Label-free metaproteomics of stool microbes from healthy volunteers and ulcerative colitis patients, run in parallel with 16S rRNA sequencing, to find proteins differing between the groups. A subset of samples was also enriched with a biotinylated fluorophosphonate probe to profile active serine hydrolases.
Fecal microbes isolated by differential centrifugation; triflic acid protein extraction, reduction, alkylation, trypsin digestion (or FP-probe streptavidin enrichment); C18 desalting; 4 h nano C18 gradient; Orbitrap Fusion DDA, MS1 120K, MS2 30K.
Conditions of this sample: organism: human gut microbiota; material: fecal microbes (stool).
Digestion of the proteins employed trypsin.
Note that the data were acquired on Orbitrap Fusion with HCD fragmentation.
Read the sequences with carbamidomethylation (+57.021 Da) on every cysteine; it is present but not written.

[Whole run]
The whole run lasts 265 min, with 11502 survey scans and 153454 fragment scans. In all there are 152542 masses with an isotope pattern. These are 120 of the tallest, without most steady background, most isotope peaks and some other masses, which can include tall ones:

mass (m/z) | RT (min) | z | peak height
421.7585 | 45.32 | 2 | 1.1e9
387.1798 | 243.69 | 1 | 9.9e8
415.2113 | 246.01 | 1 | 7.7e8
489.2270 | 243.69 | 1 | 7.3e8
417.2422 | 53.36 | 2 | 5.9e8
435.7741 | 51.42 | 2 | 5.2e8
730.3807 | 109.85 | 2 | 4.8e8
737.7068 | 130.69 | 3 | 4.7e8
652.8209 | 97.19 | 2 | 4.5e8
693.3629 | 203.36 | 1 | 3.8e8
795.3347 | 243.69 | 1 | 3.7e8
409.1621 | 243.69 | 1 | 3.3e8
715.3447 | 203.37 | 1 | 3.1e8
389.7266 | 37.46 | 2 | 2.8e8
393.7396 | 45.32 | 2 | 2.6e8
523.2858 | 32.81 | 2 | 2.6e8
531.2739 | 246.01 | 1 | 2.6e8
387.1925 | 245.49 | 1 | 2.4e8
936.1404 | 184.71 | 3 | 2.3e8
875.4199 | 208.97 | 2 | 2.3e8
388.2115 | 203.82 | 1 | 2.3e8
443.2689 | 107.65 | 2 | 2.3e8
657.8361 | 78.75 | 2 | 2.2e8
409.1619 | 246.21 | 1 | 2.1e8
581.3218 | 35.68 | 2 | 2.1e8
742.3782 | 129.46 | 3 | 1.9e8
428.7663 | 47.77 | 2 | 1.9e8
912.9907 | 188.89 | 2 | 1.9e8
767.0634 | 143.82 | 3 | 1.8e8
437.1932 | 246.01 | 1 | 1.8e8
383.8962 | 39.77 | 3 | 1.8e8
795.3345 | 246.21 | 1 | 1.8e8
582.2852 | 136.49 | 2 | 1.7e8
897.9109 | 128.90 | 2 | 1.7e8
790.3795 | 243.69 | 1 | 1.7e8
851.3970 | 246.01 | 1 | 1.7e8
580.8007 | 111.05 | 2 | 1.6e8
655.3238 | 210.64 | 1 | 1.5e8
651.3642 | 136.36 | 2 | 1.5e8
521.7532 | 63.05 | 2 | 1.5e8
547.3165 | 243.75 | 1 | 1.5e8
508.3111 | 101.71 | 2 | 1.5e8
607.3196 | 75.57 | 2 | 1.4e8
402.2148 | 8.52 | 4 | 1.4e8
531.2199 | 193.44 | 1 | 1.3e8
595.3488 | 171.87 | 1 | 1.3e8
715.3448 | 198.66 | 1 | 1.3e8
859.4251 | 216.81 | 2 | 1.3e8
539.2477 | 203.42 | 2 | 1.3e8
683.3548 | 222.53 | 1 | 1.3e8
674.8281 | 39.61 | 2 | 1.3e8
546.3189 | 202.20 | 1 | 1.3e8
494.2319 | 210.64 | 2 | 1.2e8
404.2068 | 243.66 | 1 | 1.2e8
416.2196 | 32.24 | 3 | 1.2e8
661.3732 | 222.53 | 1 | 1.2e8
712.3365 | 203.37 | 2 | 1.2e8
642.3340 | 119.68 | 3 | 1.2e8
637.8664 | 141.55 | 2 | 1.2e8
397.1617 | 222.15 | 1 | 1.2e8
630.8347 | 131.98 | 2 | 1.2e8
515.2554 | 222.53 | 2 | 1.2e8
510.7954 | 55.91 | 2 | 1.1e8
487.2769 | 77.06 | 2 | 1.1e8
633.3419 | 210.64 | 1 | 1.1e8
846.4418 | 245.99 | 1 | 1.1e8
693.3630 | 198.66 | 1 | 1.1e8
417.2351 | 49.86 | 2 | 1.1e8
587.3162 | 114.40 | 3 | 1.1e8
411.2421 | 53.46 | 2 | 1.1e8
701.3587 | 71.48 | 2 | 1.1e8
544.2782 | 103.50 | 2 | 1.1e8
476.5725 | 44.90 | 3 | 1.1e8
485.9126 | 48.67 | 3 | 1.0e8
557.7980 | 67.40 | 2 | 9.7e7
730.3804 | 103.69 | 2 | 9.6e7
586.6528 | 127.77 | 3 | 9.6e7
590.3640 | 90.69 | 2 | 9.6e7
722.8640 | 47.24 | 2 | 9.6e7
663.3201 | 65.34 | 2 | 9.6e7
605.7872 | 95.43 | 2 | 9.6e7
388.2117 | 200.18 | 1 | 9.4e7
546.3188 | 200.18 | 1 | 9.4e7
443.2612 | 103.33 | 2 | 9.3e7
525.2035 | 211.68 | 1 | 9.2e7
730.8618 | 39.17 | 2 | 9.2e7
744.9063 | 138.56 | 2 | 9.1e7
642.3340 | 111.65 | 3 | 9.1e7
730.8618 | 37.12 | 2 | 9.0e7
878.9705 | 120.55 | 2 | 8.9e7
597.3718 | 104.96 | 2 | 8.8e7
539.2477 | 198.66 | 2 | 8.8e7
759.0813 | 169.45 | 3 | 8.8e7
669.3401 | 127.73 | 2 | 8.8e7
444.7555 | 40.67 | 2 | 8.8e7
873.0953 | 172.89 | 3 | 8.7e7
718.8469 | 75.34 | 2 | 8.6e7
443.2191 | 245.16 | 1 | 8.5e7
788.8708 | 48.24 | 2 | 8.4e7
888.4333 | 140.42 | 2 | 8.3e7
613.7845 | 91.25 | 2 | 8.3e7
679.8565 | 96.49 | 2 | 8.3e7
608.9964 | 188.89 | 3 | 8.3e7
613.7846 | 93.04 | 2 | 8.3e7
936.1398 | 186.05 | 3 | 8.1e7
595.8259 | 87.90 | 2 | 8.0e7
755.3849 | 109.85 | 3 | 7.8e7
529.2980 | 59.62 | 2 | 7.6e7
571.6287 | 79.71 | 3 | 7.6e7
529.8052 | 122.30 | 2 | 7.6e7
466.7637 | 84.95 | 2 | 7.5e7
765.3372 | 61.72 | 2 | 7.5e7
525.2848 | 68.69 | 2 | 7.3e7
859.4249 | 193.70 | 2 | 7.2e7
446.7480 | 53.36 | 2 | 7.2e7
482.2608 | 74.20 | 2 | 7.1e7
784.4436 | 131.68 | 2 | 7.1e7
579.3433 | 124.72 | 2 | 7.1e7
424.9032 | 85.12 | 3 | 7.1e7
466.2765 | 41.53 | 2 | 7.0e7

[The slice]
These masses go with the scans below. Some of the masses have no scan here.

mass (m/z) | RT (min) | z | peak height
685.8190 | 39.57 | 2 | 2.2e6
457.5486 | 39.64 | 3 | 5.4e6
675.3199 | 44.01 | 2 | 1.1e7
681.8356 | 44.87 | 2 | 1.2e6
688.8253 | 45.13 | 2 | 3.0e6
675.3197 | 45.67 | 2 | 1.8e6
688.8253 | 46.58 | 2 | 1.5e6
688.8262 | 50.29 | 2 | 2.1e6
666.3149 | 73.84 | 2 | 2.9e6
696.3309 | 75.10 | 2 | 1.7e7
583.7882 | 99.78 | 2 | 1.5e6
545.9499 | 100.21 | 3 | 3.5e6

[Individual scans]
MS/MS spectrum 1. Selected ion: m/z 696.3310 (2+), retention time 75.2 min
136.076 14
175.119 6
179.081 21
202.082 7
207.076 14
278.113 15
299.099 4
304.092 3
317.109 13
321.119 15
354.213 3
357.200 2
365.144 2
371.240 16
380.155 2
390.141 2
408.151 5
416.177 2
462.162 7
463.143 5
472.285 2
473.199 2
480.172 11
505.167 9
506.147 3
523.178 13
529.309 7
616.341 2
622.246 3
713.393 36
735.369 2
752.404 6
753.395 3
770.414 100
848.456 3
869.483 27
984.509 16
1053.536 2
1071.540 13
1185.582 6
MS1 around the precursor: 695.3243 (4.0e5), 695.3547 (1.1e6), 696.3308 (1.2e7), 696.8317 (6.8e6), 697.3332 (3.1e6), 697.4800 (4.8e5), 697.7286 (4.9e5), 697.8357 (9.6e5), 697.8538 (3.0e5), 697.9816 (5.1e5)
Peak annotations: 175.12 -> y1+ +R | 371.24 -> y3+ +PV | 472.29 -> y4+ +T | 529.31 -> y5+ +G | 616.34 -> y6+ +S | 713.39 -> y7+ +P | 357.20 -> y7++ | 770.41 -> y8+ +G | 869.48 -> y9+ +V | 984.51 -> y10+ +D | 1071.54 -> y11+ +S | 1185.58 -> y12+ +N | 207.08 -> b1+ +[+43.0058]-Y | 321.12 -> b2+ +N | 408.15 -> b3+ +S | 523.18 -> b4+ +D | 622.25 -> b5+ +V | 354.21 -> y3-NH3+ | 752.40 -> y8-H2O+ | 753.40 -> y8-NH3+ | 1053.54 -> y11-H2O+ | 304.09 -> b2-NH3+ | 390.14 -> b3-H2O+ | 505.17 -> b4-H2O+ | 506.15 -> b4-NH3+ | 179.08 -> a1+ | 380.16 -> a3+ | 202.08 -> internal-NS | 299.10 -> internal-NSD-H2O | 317.11 -> internal-NSD | 416.18 -> internal-NSDV | 136.08 -> imm Y
Match: [+43.0058]-YNSDVGPSGTPVR
Estimated confidence: 80%

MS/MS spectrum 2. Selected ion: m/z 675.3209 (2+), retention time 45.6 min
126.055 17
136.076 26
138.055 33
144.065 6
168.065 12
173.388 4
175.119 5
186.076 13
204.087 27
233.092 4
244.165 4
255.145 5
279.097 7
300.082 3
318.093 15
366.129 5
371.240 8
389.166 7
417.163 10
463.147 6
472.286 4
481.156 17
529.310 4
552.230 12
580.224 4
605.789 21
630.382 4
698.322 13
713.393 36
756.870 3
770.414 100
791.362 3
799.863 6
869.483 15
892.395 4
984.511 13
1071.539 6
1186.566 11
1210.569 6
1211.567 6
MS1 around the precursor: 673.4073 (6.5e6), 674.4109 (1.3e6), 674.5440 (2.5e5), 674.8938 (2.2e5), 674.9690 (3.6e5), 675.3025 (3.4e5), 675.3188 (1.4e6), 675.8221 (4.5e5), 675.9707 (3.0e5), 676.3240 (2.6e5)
Peak annotations: 175.12 -> y1+ +R | 371.24 -> y3+ +PV | 472.29 -> y4+ +T | 529.31 -> y5+ +G | 713.39 -> y7+ +PS | 770.41 -> y8+ +G | 869.48 -> y9+ +V | 984.51 -> y10+ +D | 1071.54 -> y11+ +S | 1186.57 -> y12+ +N[+0.9840] | 279.10 -> b2+ +YN[+0.9840] | 366.13 -> b3+ +S | 481.16 -> b4+ +D | 580.22 -> b5+ +V | 463.15 -> b4-H2O+ | 552.23 -> a5+ | 300.08 -> internal-N[+0.9840]SD-H2O | 318.09 -> internal-N[+0.9840]SD | 417.16 -> internal-N[+0.9840]SDV | 136.08 -> imm Y
Match: YN[+0.9840]SDVGPSGTPVR
Estimated confidence: 99%

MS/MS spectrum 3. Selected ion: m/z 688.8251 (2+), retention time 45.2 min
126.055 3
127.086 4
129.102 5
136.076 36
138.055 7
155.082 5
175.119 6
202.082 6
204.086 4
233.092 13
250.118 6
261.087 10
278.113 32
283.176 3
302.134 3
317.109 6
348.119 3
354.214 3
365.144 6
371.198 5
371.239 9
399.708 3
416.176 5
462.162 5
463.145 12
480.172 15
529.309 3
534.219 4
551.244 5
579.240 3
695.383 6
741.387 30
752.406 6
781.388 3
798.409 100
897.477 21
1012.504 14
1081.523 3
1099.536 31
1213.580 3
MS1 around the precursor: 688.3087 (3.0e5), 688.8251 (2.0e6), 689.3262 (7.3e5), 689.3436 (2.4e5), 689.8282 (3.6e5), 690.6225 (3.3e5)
Relative to scan 2, the neutral mass is about 27.01 Da heavier. Recurring here: scan 2's y1+, y3+ and y5+. Moved by the same mass: that scan's y12+ to 1213.58.
Peak annotations: 175.12 -> y1+ +R | 371.24 -> y3+ +PV | 529.31 -> y5+ +GT | 741.39 -> y7+ +PS[+27.9949] | 371.20 -> y7++ | 798.41 -> y8+ +G | 399.71 -> y8++ | 897.48 -> y9+ +V | 1012.50 -> y10+ +D | 1099.54 -> y11+ +S | 1213.58 -> y12+ +N | 278.11 -> b2+ +YN | 365.14 -> b3+ +S | 480.17 -> b4+ +D | 579.24 -> b5+ +V | 354.21 -> y3-NH3+ | 781.39 -> y8-NH3+ | 1081.52 -> y11-H2O+ | 261.09 -> b2-NH3+ | 348.12 -> b3-NH3+ | 462.16 -> b4-H2O+ | 463.15 -> b4-NH3+ | 250.12 -> a2+ | 551.24 -> a5+ | 127.09 -> internal-GP-CO | 155.08 -> internal-GP | 202.08 -> internal-NS | 302.13 -> internal-SDV | 317.11 -> internal-NSD | 416.18 -> internal-NSDV | 136.08 -> imm Y
Match: YNSDVGPS[+27.9949]GTPVR
Estimated confidence: 85%

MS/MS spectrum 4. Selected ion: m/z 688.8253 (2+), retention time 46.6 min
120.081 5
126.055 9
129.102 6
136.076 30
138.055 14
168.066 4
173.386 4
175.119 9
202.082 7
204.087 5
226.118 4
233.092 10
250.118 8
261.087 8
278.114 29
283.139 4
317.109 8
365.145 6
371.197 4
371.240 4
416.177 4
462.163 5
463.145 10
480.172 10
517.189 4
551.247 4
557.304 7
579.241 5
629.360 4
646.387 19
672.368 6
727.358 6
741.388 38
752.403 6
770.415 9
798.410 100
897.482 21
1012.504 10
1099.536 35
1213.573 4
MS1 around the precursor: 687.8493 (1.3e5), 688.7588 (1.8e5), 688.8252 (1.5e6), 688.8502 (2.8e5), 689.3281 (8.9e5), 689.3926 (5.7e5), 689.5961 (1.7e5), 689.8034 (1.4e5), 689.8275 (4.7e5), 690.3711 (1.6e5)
Same precursor as scan 3. A modification may sit on another residue here, which would move the fragments between the two sites. The peaks in common include that scan's y3+, y7+, y7++, y8+, y9+, y10+, y11+ and y12+.
Peak annotations: 175.12 -> y1+ +R | 371.24 -> y3+ +PV | 557.30 -> y5+ +GT[+27.9949] | 741.39 -> y7+ +PS | 371.20 -> y7++ | 798.41 -> y8+ +G | 897.48 -> y9+ +V | 1012.50 -> y10+ +D | 1099.54 -> y11+ +S | 1213.57 -> y12+ +N | 278.11 -> b2+ +YN | 365.15 -> b3+ +S | 480.17 -> b4+ +D | 579.24 -> b5+ +V | 261.09 -> b2-NH3+ | 462.16 -> b4-H2O+ | 463.15 -> b4-NH3+ | 250.12 -> a2+ | 551.25 -> a5+ | 202.08 -> internal-NS | 317.11 -> internal-NSD | 416.18 -> internal-NSDV | 136.08 -> imm Y
Match: YNSDVGPSGT[+27.9949]PVR
Estimated confidence: 80%
Other contenders: YNSDVGPS[+27.9949]GTPVR [5%]

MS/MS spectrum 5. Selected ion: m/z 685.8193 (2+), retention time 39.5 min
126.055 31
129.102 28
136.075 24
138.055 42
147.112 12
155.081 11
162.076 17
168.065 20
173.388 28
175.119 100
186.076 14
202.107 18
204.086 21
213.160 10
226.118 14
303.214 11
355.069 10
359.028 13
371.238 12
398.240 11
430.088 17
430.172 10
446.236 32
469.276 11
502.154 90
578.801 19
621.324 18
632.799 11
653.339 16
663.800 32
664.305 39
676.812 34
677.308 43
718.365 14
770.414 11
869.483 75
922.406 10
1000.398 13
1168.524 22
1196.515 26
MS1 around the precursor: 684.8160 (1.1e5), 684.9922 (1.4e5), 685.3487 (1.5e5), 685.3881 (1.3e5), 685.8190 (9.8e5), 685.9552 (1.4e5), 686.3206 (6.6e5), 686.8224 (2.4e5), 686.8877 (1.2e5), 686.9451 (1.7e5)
Peak annotations: -
Match: no reliable match

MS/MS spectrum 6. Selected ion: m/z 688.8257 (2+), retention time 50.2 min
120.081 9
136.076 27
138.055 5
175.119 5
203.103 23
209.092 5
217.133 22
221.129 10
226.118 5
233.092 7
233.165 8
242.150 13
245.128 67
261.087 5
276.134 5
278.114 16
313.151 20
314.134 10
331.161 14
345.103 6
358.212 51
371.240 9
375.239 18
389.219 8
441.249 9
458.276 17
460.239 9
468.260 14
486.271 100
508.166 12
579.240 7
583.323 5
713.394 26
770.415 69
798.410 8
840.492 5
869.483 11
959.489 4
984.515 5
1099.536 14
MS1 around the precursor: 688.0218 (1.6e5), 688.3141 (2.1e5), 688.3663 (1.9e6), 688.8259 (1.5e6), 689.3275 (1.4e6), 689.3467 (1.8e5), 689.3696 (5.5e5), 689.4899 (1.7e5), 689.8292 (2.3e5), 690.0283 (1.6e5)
The same precursor as scan 3, but 5 min later. A modification may sit on another residue here, which would move the fragments between the two sites. The peaks in common include scan 3's b2+, y1+, y3+ and y11+.
Peak annotations: 175.12 -> y1+ +R | 371.24 -> y3+ +PV | 713.39 -> y7+ | 770.42 -> y8+ +G | 869.48 -> y9+ +V | 984.52 -> y10+ +D | 1099.54 -> y11+ +S[+27.9949] | 278.11 -> b2+ +YN | 508.17 -> b4+ +S[+27.9949]D | 261.09 -> b2-NH3+ | 345.10 -> internal-NS[+27.9949]D | 136.08 -> imm Y
Match: YNS[+27.9949]DVGPSGTPVR
Estimated confidence: 90%

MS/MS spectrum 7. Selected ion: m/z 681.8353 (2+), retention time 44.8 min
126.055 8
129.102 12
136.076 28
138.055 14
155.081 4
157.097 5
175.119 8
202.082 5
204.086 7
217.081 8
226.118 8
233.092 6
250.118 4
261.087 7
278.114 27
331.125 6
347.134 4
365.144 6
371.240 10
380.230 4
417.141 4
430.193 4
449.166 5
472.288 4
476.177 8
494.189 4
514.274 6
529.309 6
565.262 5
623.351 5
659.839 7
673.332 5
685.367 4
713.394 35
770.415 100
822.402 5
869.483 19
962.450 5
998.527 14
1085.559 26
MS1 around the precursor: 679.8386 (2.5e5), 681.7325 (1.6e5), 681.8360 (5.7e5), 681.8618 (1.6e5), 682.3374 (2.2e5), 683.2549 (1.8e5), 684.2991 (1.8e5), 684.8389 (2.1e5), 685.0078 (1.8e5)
Peak annotations: -
Match: no peptide assigned

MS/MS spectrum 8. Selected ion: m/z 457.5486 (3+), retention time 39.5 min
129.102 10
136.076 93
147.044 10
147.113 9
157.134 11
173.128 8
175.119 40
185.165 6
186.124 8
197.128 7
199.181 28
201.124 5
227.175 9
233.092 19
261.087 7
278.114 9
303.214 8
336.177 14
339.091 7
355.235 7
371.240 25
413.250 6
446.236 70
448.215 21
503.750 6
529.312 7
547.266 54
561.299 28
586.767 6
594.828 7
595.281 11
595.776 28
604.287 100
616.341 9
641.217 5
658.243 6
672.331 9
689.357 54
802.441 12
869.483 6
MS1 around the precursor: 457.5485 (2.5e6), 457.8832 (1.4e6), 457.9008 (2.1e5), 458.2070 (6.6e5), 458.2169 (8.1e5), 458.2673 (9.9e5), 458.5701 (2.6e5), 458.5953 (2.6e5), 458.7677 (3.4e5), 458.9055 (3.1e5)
Relative to scan 3, the neutral mass is about 6.01 Da lighter. The peaks in common include that scan's b2+, y1+, y3+ and y5+.
Peak annotations: 175.12 -> y1+ +R | 371.24 -> y3+ +PV | 186.12 -> y3++ | 529.31 -> y5+ +GT | 616.34 -> y6+ +S | 869.48 -> y9+ +VGP | 503.75 -> y10++ +D[+21.9819] | 547.27 -> y11++ +S | 604.29 -> y12++ +N | 278.11 -> b2+ +YN | 658.24 -> b6+ | 595.28 -> y12-H2O++ | 595.78 -> y12-NH3++ | 261.09 -> b2-NH3+ | 641.22 -> b6-NH3+ | 197.13 -> internal-PV | 339.09 -> internal-NSD[+21.9819] | 136.08 -> imm Y
Match: YNSDVGPSGTPVR and a sodium ion in place of a proton (+21.982 Da), position not fixed by the fragments
Estimated confidence: 90%

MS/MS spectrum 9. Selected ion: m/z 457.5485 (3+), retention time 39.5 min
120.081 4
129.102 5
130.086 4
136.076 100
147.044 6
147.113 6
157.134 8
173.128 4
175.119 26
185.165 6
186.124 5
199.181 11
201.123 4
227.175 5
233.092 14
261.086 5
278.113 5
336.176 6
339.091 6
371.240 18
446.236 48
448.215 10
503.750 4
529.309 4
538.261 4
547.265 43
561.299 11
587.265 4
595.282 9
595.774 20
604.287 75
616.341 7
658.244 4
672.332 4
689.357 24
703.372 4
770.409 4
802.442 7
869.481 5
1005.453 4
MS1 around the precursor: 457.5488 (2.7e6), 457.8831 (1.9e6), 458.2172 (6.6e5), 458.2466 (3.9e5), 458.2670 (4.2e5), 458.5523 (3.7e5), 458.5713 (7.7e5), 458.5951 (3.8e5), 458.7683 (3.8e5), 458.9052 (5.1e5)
The same precursor as scan 8 and at about the same time. The peaks in common include that scan's y3+, y3++, y5+, y6+, y9+, y10++, y11++ and y12++.
Peak annotations: 175.12 -> y1+ +R | 371.24 -> y3+ +PV | 186.12 -> y3++ | 529.31 -> y5+ +GT | 616.34 -> y6+ +S | 770.41 -> y8+ +GP | 869.48 -> y9+ +V | 503.75 -> y10++ +D[+21.9819] | 547.27 -> y11++ +S | 604.29 -> y12++ +N | 278.11 -> b2+ +YN | 658.24 -> b6+ | 538.26 -> y11-H2O++ | 595.28 -> y12-H2O++ | 595.77 -> y12-NH3++ | 261.09 -> b2-NH3+ | 339.09 -> internal-NSD[+21.9819] | 136.08 -> imm Y
Match: YNSDVGPSGTPVR with a sodium ion in place of a proton (+21.982 Da) (unlocalised)
Estimated confidence: 90%

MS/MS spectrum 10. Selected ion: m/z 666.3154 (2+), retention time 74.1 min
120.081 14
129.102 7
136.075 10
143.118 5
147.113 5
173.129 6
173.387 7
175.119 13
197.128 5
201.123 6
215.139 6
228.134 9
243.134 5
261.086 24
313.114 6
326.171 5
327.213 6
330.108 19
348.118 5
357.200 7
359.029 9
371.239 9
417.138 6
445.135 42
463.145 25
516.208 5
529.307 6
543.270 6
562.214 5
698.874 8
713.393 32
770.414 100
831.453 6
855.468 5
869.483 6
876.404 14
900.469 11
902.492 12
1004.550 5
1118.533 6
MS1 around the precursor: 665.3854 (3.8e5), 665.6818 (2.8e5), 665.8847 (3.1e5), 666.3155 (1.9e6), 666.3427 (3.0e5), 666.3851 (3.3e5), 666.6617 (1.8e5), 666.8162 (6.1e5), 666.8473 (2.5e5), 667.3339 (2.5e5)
Against scan 2, this peptide measures about 18.01 Da lighter. Recurring here: that scan's y1+, y3+, y5+, y7+, y8+ and y9+. Moved by the same mass: that scan's b2+ to 261.09, b3+ to 348.12, b4+ to 463.15, b5+ to 562.21.
Peak annotations: 175.12 -> y1+ +R | 371.24 -> y3+ +PV | 529.31 -> y5+ +GT | 713.39 -> y7+ +PS | 357.20 -> y7++ | 770.41 -> y8+ +G | 869.48 -> y9+ +V | 261.09 -> b2+ +YN[-17.0265] | 348.12 -> b3+ +S | 463.15 -> b4+ +D | 562.21 -> b5+ +V | 330.11 -> b3-H2O+ | 445.14 -> b4-H2O+ | 197.13 -> internal-PV | 136.08 -> imm Y
Match: YN[-17.0265]SDVGPSGTPVR
Estimated confidence: 75%

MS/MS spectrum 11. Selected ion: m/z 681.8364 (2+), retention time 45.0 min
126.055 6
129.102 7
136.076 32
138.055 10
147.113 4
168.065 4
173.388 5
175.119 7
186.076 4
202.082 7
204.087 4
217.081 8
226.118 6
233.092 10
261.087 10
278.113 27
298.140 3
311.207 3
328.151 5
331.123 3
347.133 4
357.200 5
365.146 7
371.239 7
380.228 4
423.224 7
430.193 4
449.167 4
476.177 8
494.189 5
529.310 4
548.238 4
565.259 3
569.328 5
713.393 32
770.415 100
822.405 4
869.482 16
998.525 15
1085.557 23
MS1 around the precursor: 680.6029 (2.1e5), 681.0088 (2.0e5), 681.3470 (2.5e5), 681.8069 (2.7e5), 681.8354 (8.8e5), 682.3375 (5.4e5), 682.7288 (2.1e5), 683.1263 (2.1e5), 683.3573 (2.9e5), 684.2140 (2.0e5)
Peak annotations: -
Match: none found

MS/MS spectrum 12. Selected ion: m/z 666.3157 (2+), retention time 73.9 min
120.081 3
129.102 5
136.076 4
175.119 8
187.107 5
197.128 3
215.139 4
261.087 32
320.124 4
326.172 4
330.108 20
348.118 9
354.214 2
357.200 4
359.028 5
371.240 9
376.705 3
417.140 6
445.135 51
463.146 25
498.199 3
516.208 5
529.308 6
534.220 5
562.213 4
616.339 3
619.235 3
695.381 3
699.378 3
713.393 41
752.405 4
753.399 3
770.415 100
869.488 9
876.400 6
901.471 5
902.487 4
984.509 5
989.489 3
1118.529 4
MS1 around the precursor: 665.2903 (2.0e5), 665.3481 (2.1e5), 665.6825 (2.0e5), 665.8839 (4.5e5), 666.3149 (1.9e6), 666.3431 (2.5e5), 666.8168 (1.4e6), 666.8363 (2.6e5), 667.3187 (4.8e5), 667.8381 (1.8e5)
Compared with scan 2, the neutral mass is about 18.01 Da lighter. The peaks in common include scan 2's y1+, y3+, y5+, y7+, y8+, y9+ and y10+. Moved by the same mass: that scan's b2+ to 261.09, b3+ to 348.12, b4+ to 463.15, b5+ to 562.21.
Peak annotations: 175.12 -> y1+ +R | 371.24 -> y3+ +PV | 529.31 -> y5+ +GT | 616.34 -> y6+ +S | 713.39 -> y7+ +P | 357.20 -> y7++ | 770.42 -> y8+ +G | 869.49 -> y9+ +V | 984.51 -> y10+ +D | 261.09 -> b2+ +YN[-17.0265] | 348.12 -> b3+ +S | 463.15 -> b4+ +D | 562.21 -> b5+ +V | 619.24 -> b6+ +G | 354.21 -> y3-NH3+ | 695.38 -> y7-H2O+ | 752.41 -> y8-H2O+ | 376.71 -> y8-H2O++ | 330.11 -> b3-H2O+ | 445.14 -> b4-H2O+ | 320.12 -> a3+ | 534.22 -> a5+ | 197.13 -> internal-PV | 136.08 -> imm Y
Match: YN[-17.0265]SDVGPSGTPVR
Estimated confidence: 70%

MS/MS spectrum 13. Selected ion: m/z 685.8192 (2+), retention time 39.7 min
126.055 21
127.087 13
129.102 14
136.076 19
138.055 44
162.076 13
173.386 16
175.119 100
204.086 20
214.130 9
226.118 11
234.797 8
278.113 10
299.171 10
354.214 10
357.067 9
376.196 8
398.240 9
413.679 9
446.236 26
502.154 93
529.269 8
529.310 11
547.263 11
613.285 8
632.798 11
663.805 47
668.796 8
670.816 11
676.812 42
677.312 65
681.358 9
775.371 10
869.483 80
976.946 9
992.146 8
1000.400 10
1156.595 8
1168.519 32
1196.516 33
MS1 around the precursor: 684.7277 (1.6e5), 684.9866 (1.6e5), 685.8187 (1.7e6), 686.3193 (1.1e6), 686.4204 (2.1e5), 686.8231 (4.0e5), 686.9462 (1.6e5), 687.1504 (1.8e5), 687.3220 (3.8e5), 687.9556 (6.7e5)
The same neutral mass and time as scan 8, whose b2+, y5+, y9+ and y11++ are here too. So it is probably the same peptide, though this scan can't settle it alone.
Peak annotations: -
Match: unidentified

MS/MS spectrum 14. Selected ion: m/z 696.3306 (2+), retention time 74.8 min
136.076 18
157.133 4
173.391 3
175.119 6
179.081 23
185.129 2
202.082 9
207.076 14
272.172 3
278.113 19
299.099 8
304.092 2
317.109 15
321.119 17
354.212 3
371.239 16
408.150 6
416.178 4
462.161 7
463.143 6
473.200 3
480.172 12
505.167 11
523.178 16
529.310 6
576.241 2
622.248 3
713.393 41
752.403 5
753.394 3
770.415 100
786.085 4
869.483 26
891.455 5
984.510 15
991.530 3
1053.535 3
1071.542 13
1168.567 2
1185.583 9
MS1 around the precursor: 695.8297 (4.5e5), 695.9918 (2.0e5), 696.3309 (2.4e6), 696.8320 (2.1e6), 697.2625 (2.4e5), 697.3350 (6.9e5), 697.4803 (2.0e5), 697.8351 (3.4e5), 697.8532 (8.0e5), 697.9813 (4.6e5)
Against scan 6, this peptide measures about 15.01 Da heavier. Shared peaks include scan 6's y1+, y3+, y7+, y8+, y9+ and y10+. Moved by the same mass: that scan's b4+ to 523.18.
Peak annotations: 175.12 -> y1+ +R | 371.24 -> y3+ +PV | 529.31 -> y5+ +GT | 713.39 -> y7+ +PS | 770.42 -> y8+ +G | 869.48 -> y9+ +V | 984.51 -> y10+ +D | 1071.54 -> y11+ +S | 1185.58 -> y12+ +N | 207.08 -> b1+ +[+43.0058]-Y | 321.12 -> b2+ +N | 408.15 -> b3+ +S | 523.18 -> b4+ +D | 622.25 -> b5+ +V | 354.21 -> y3-NH3+ | 752.40 -> y8-H2O+ | 753.39 -> y8-NH3+ | 1053.54 -> y11-H2O+ | 1168.57 -> y12-NH3+ | 304.09 -> b2-NH3+ | 505.17 -> b4-H2O+ | 179.08 -> a1+ | 202.08 -> internal-NS | 299.10 -> internal-NSD-H2O | 317.11 -> internal-NSD | 416.18 -> internal-NSDV | 136.08 -> imm Y
Match: [+43.0058]-YNSDVGPSGTPVR
Estimated confidence: 80%

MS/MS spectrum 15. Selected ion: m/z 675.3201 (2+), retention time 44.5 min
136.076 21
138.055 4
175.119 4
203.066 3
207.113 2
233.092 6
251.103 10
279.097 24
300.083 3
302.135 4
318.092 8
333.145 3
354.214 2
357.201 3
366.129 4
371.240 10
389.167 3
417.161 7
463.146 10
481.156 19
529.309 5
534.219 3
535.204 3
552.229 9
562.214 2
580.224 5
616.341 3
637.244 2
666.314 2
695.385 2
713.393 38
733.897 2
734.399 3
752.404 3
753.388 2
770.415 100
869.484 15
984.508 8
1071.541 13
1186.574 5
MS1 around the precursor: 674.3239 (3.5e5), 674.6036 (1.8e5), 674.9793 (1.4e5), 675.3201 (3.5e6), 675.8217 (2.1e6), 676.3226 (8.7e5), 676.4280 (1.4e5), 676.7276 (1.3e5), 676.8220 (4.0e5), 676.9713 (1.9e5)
Same precursor as scan 2. The peaks in common include that scan's y3+, y5+, y7+, y8+, y9+, y10+, y11+ and y12+.
Peak annotations: 175.12 -> y1+ +R | 371.24 -> y3+ +PV | 529.31 -> y5+ +GT | 616.34 -> y6+ +S | 713.39 -> y7+ +P | 357.20 -> y7++ | 770.42 -> y8+ +G | 869.48 -> y9+ +V | 984.51 -> y10+ +D | 1071.54 -> y11+ +S | 1186.57 -> y12+ +N[+0.9840] | 279.10 -> b2+ +YN[+0.9840] | 366.13 -> b3+ +S | 481.16 -> b4+ +D | 580.22 -> b5+ +V | 637.24 -> b6+ +G | 354.21 -> y3-NH3+ | 695.39 -> y7-H2O+ | 752.40 -> y8-H2O+ | 753.39 -> y8-NH3+ | 463.15 -> b4-H2O+ | 562.21 -> b5-H2O+ | 251.10 -> a2+ | 552.23 -> a5+ | 666.31 -> prec-H2O++ | 203.07 -> internal-N[+0.9840]S | 300.08 -> internal-N[+0.9840]SD-H2O | 302.14 -> internal-SDV | 318.09 -> internal-N[+0.9840]SD | 417.16 -> internal-N[+0.9840]SDV | 136.08 -> imm Y
Match: YN[+0.9840]SDVGPSGTPVR
Estimated confidence: 99%

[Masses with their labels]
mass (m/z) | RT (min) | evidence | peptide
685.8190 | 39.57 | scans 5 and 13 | unlabelled
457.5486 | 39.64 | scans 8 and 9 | YNSDVGPSGTPVR, carrying a sodium ion in place of a proton (+21.982 Da) at an undetermined site
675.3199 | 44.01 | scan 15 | YN[+0.9840]SDVGPSGTPVR
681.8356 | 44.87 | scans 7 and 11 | unlabelled
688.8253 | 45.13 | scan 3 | YNSDVGPS[+27.9949]GTPVR
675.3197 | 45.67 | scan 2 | YN[+0.9840]SDVGPSGTPVR
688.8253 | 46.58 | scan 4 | YNSDVGPSGT[+27.9949]PVR (site uncertain)
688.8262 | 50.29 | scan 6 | YNS[+27.9949]DVGPSGTPVR
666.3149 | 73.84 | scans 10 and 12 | YN[-17.0265]SDVGPSGTPVR (uncertain)
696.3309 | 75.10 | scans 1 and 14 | [+43.0058]-YNSDVGPSGTPVR (uncertain)
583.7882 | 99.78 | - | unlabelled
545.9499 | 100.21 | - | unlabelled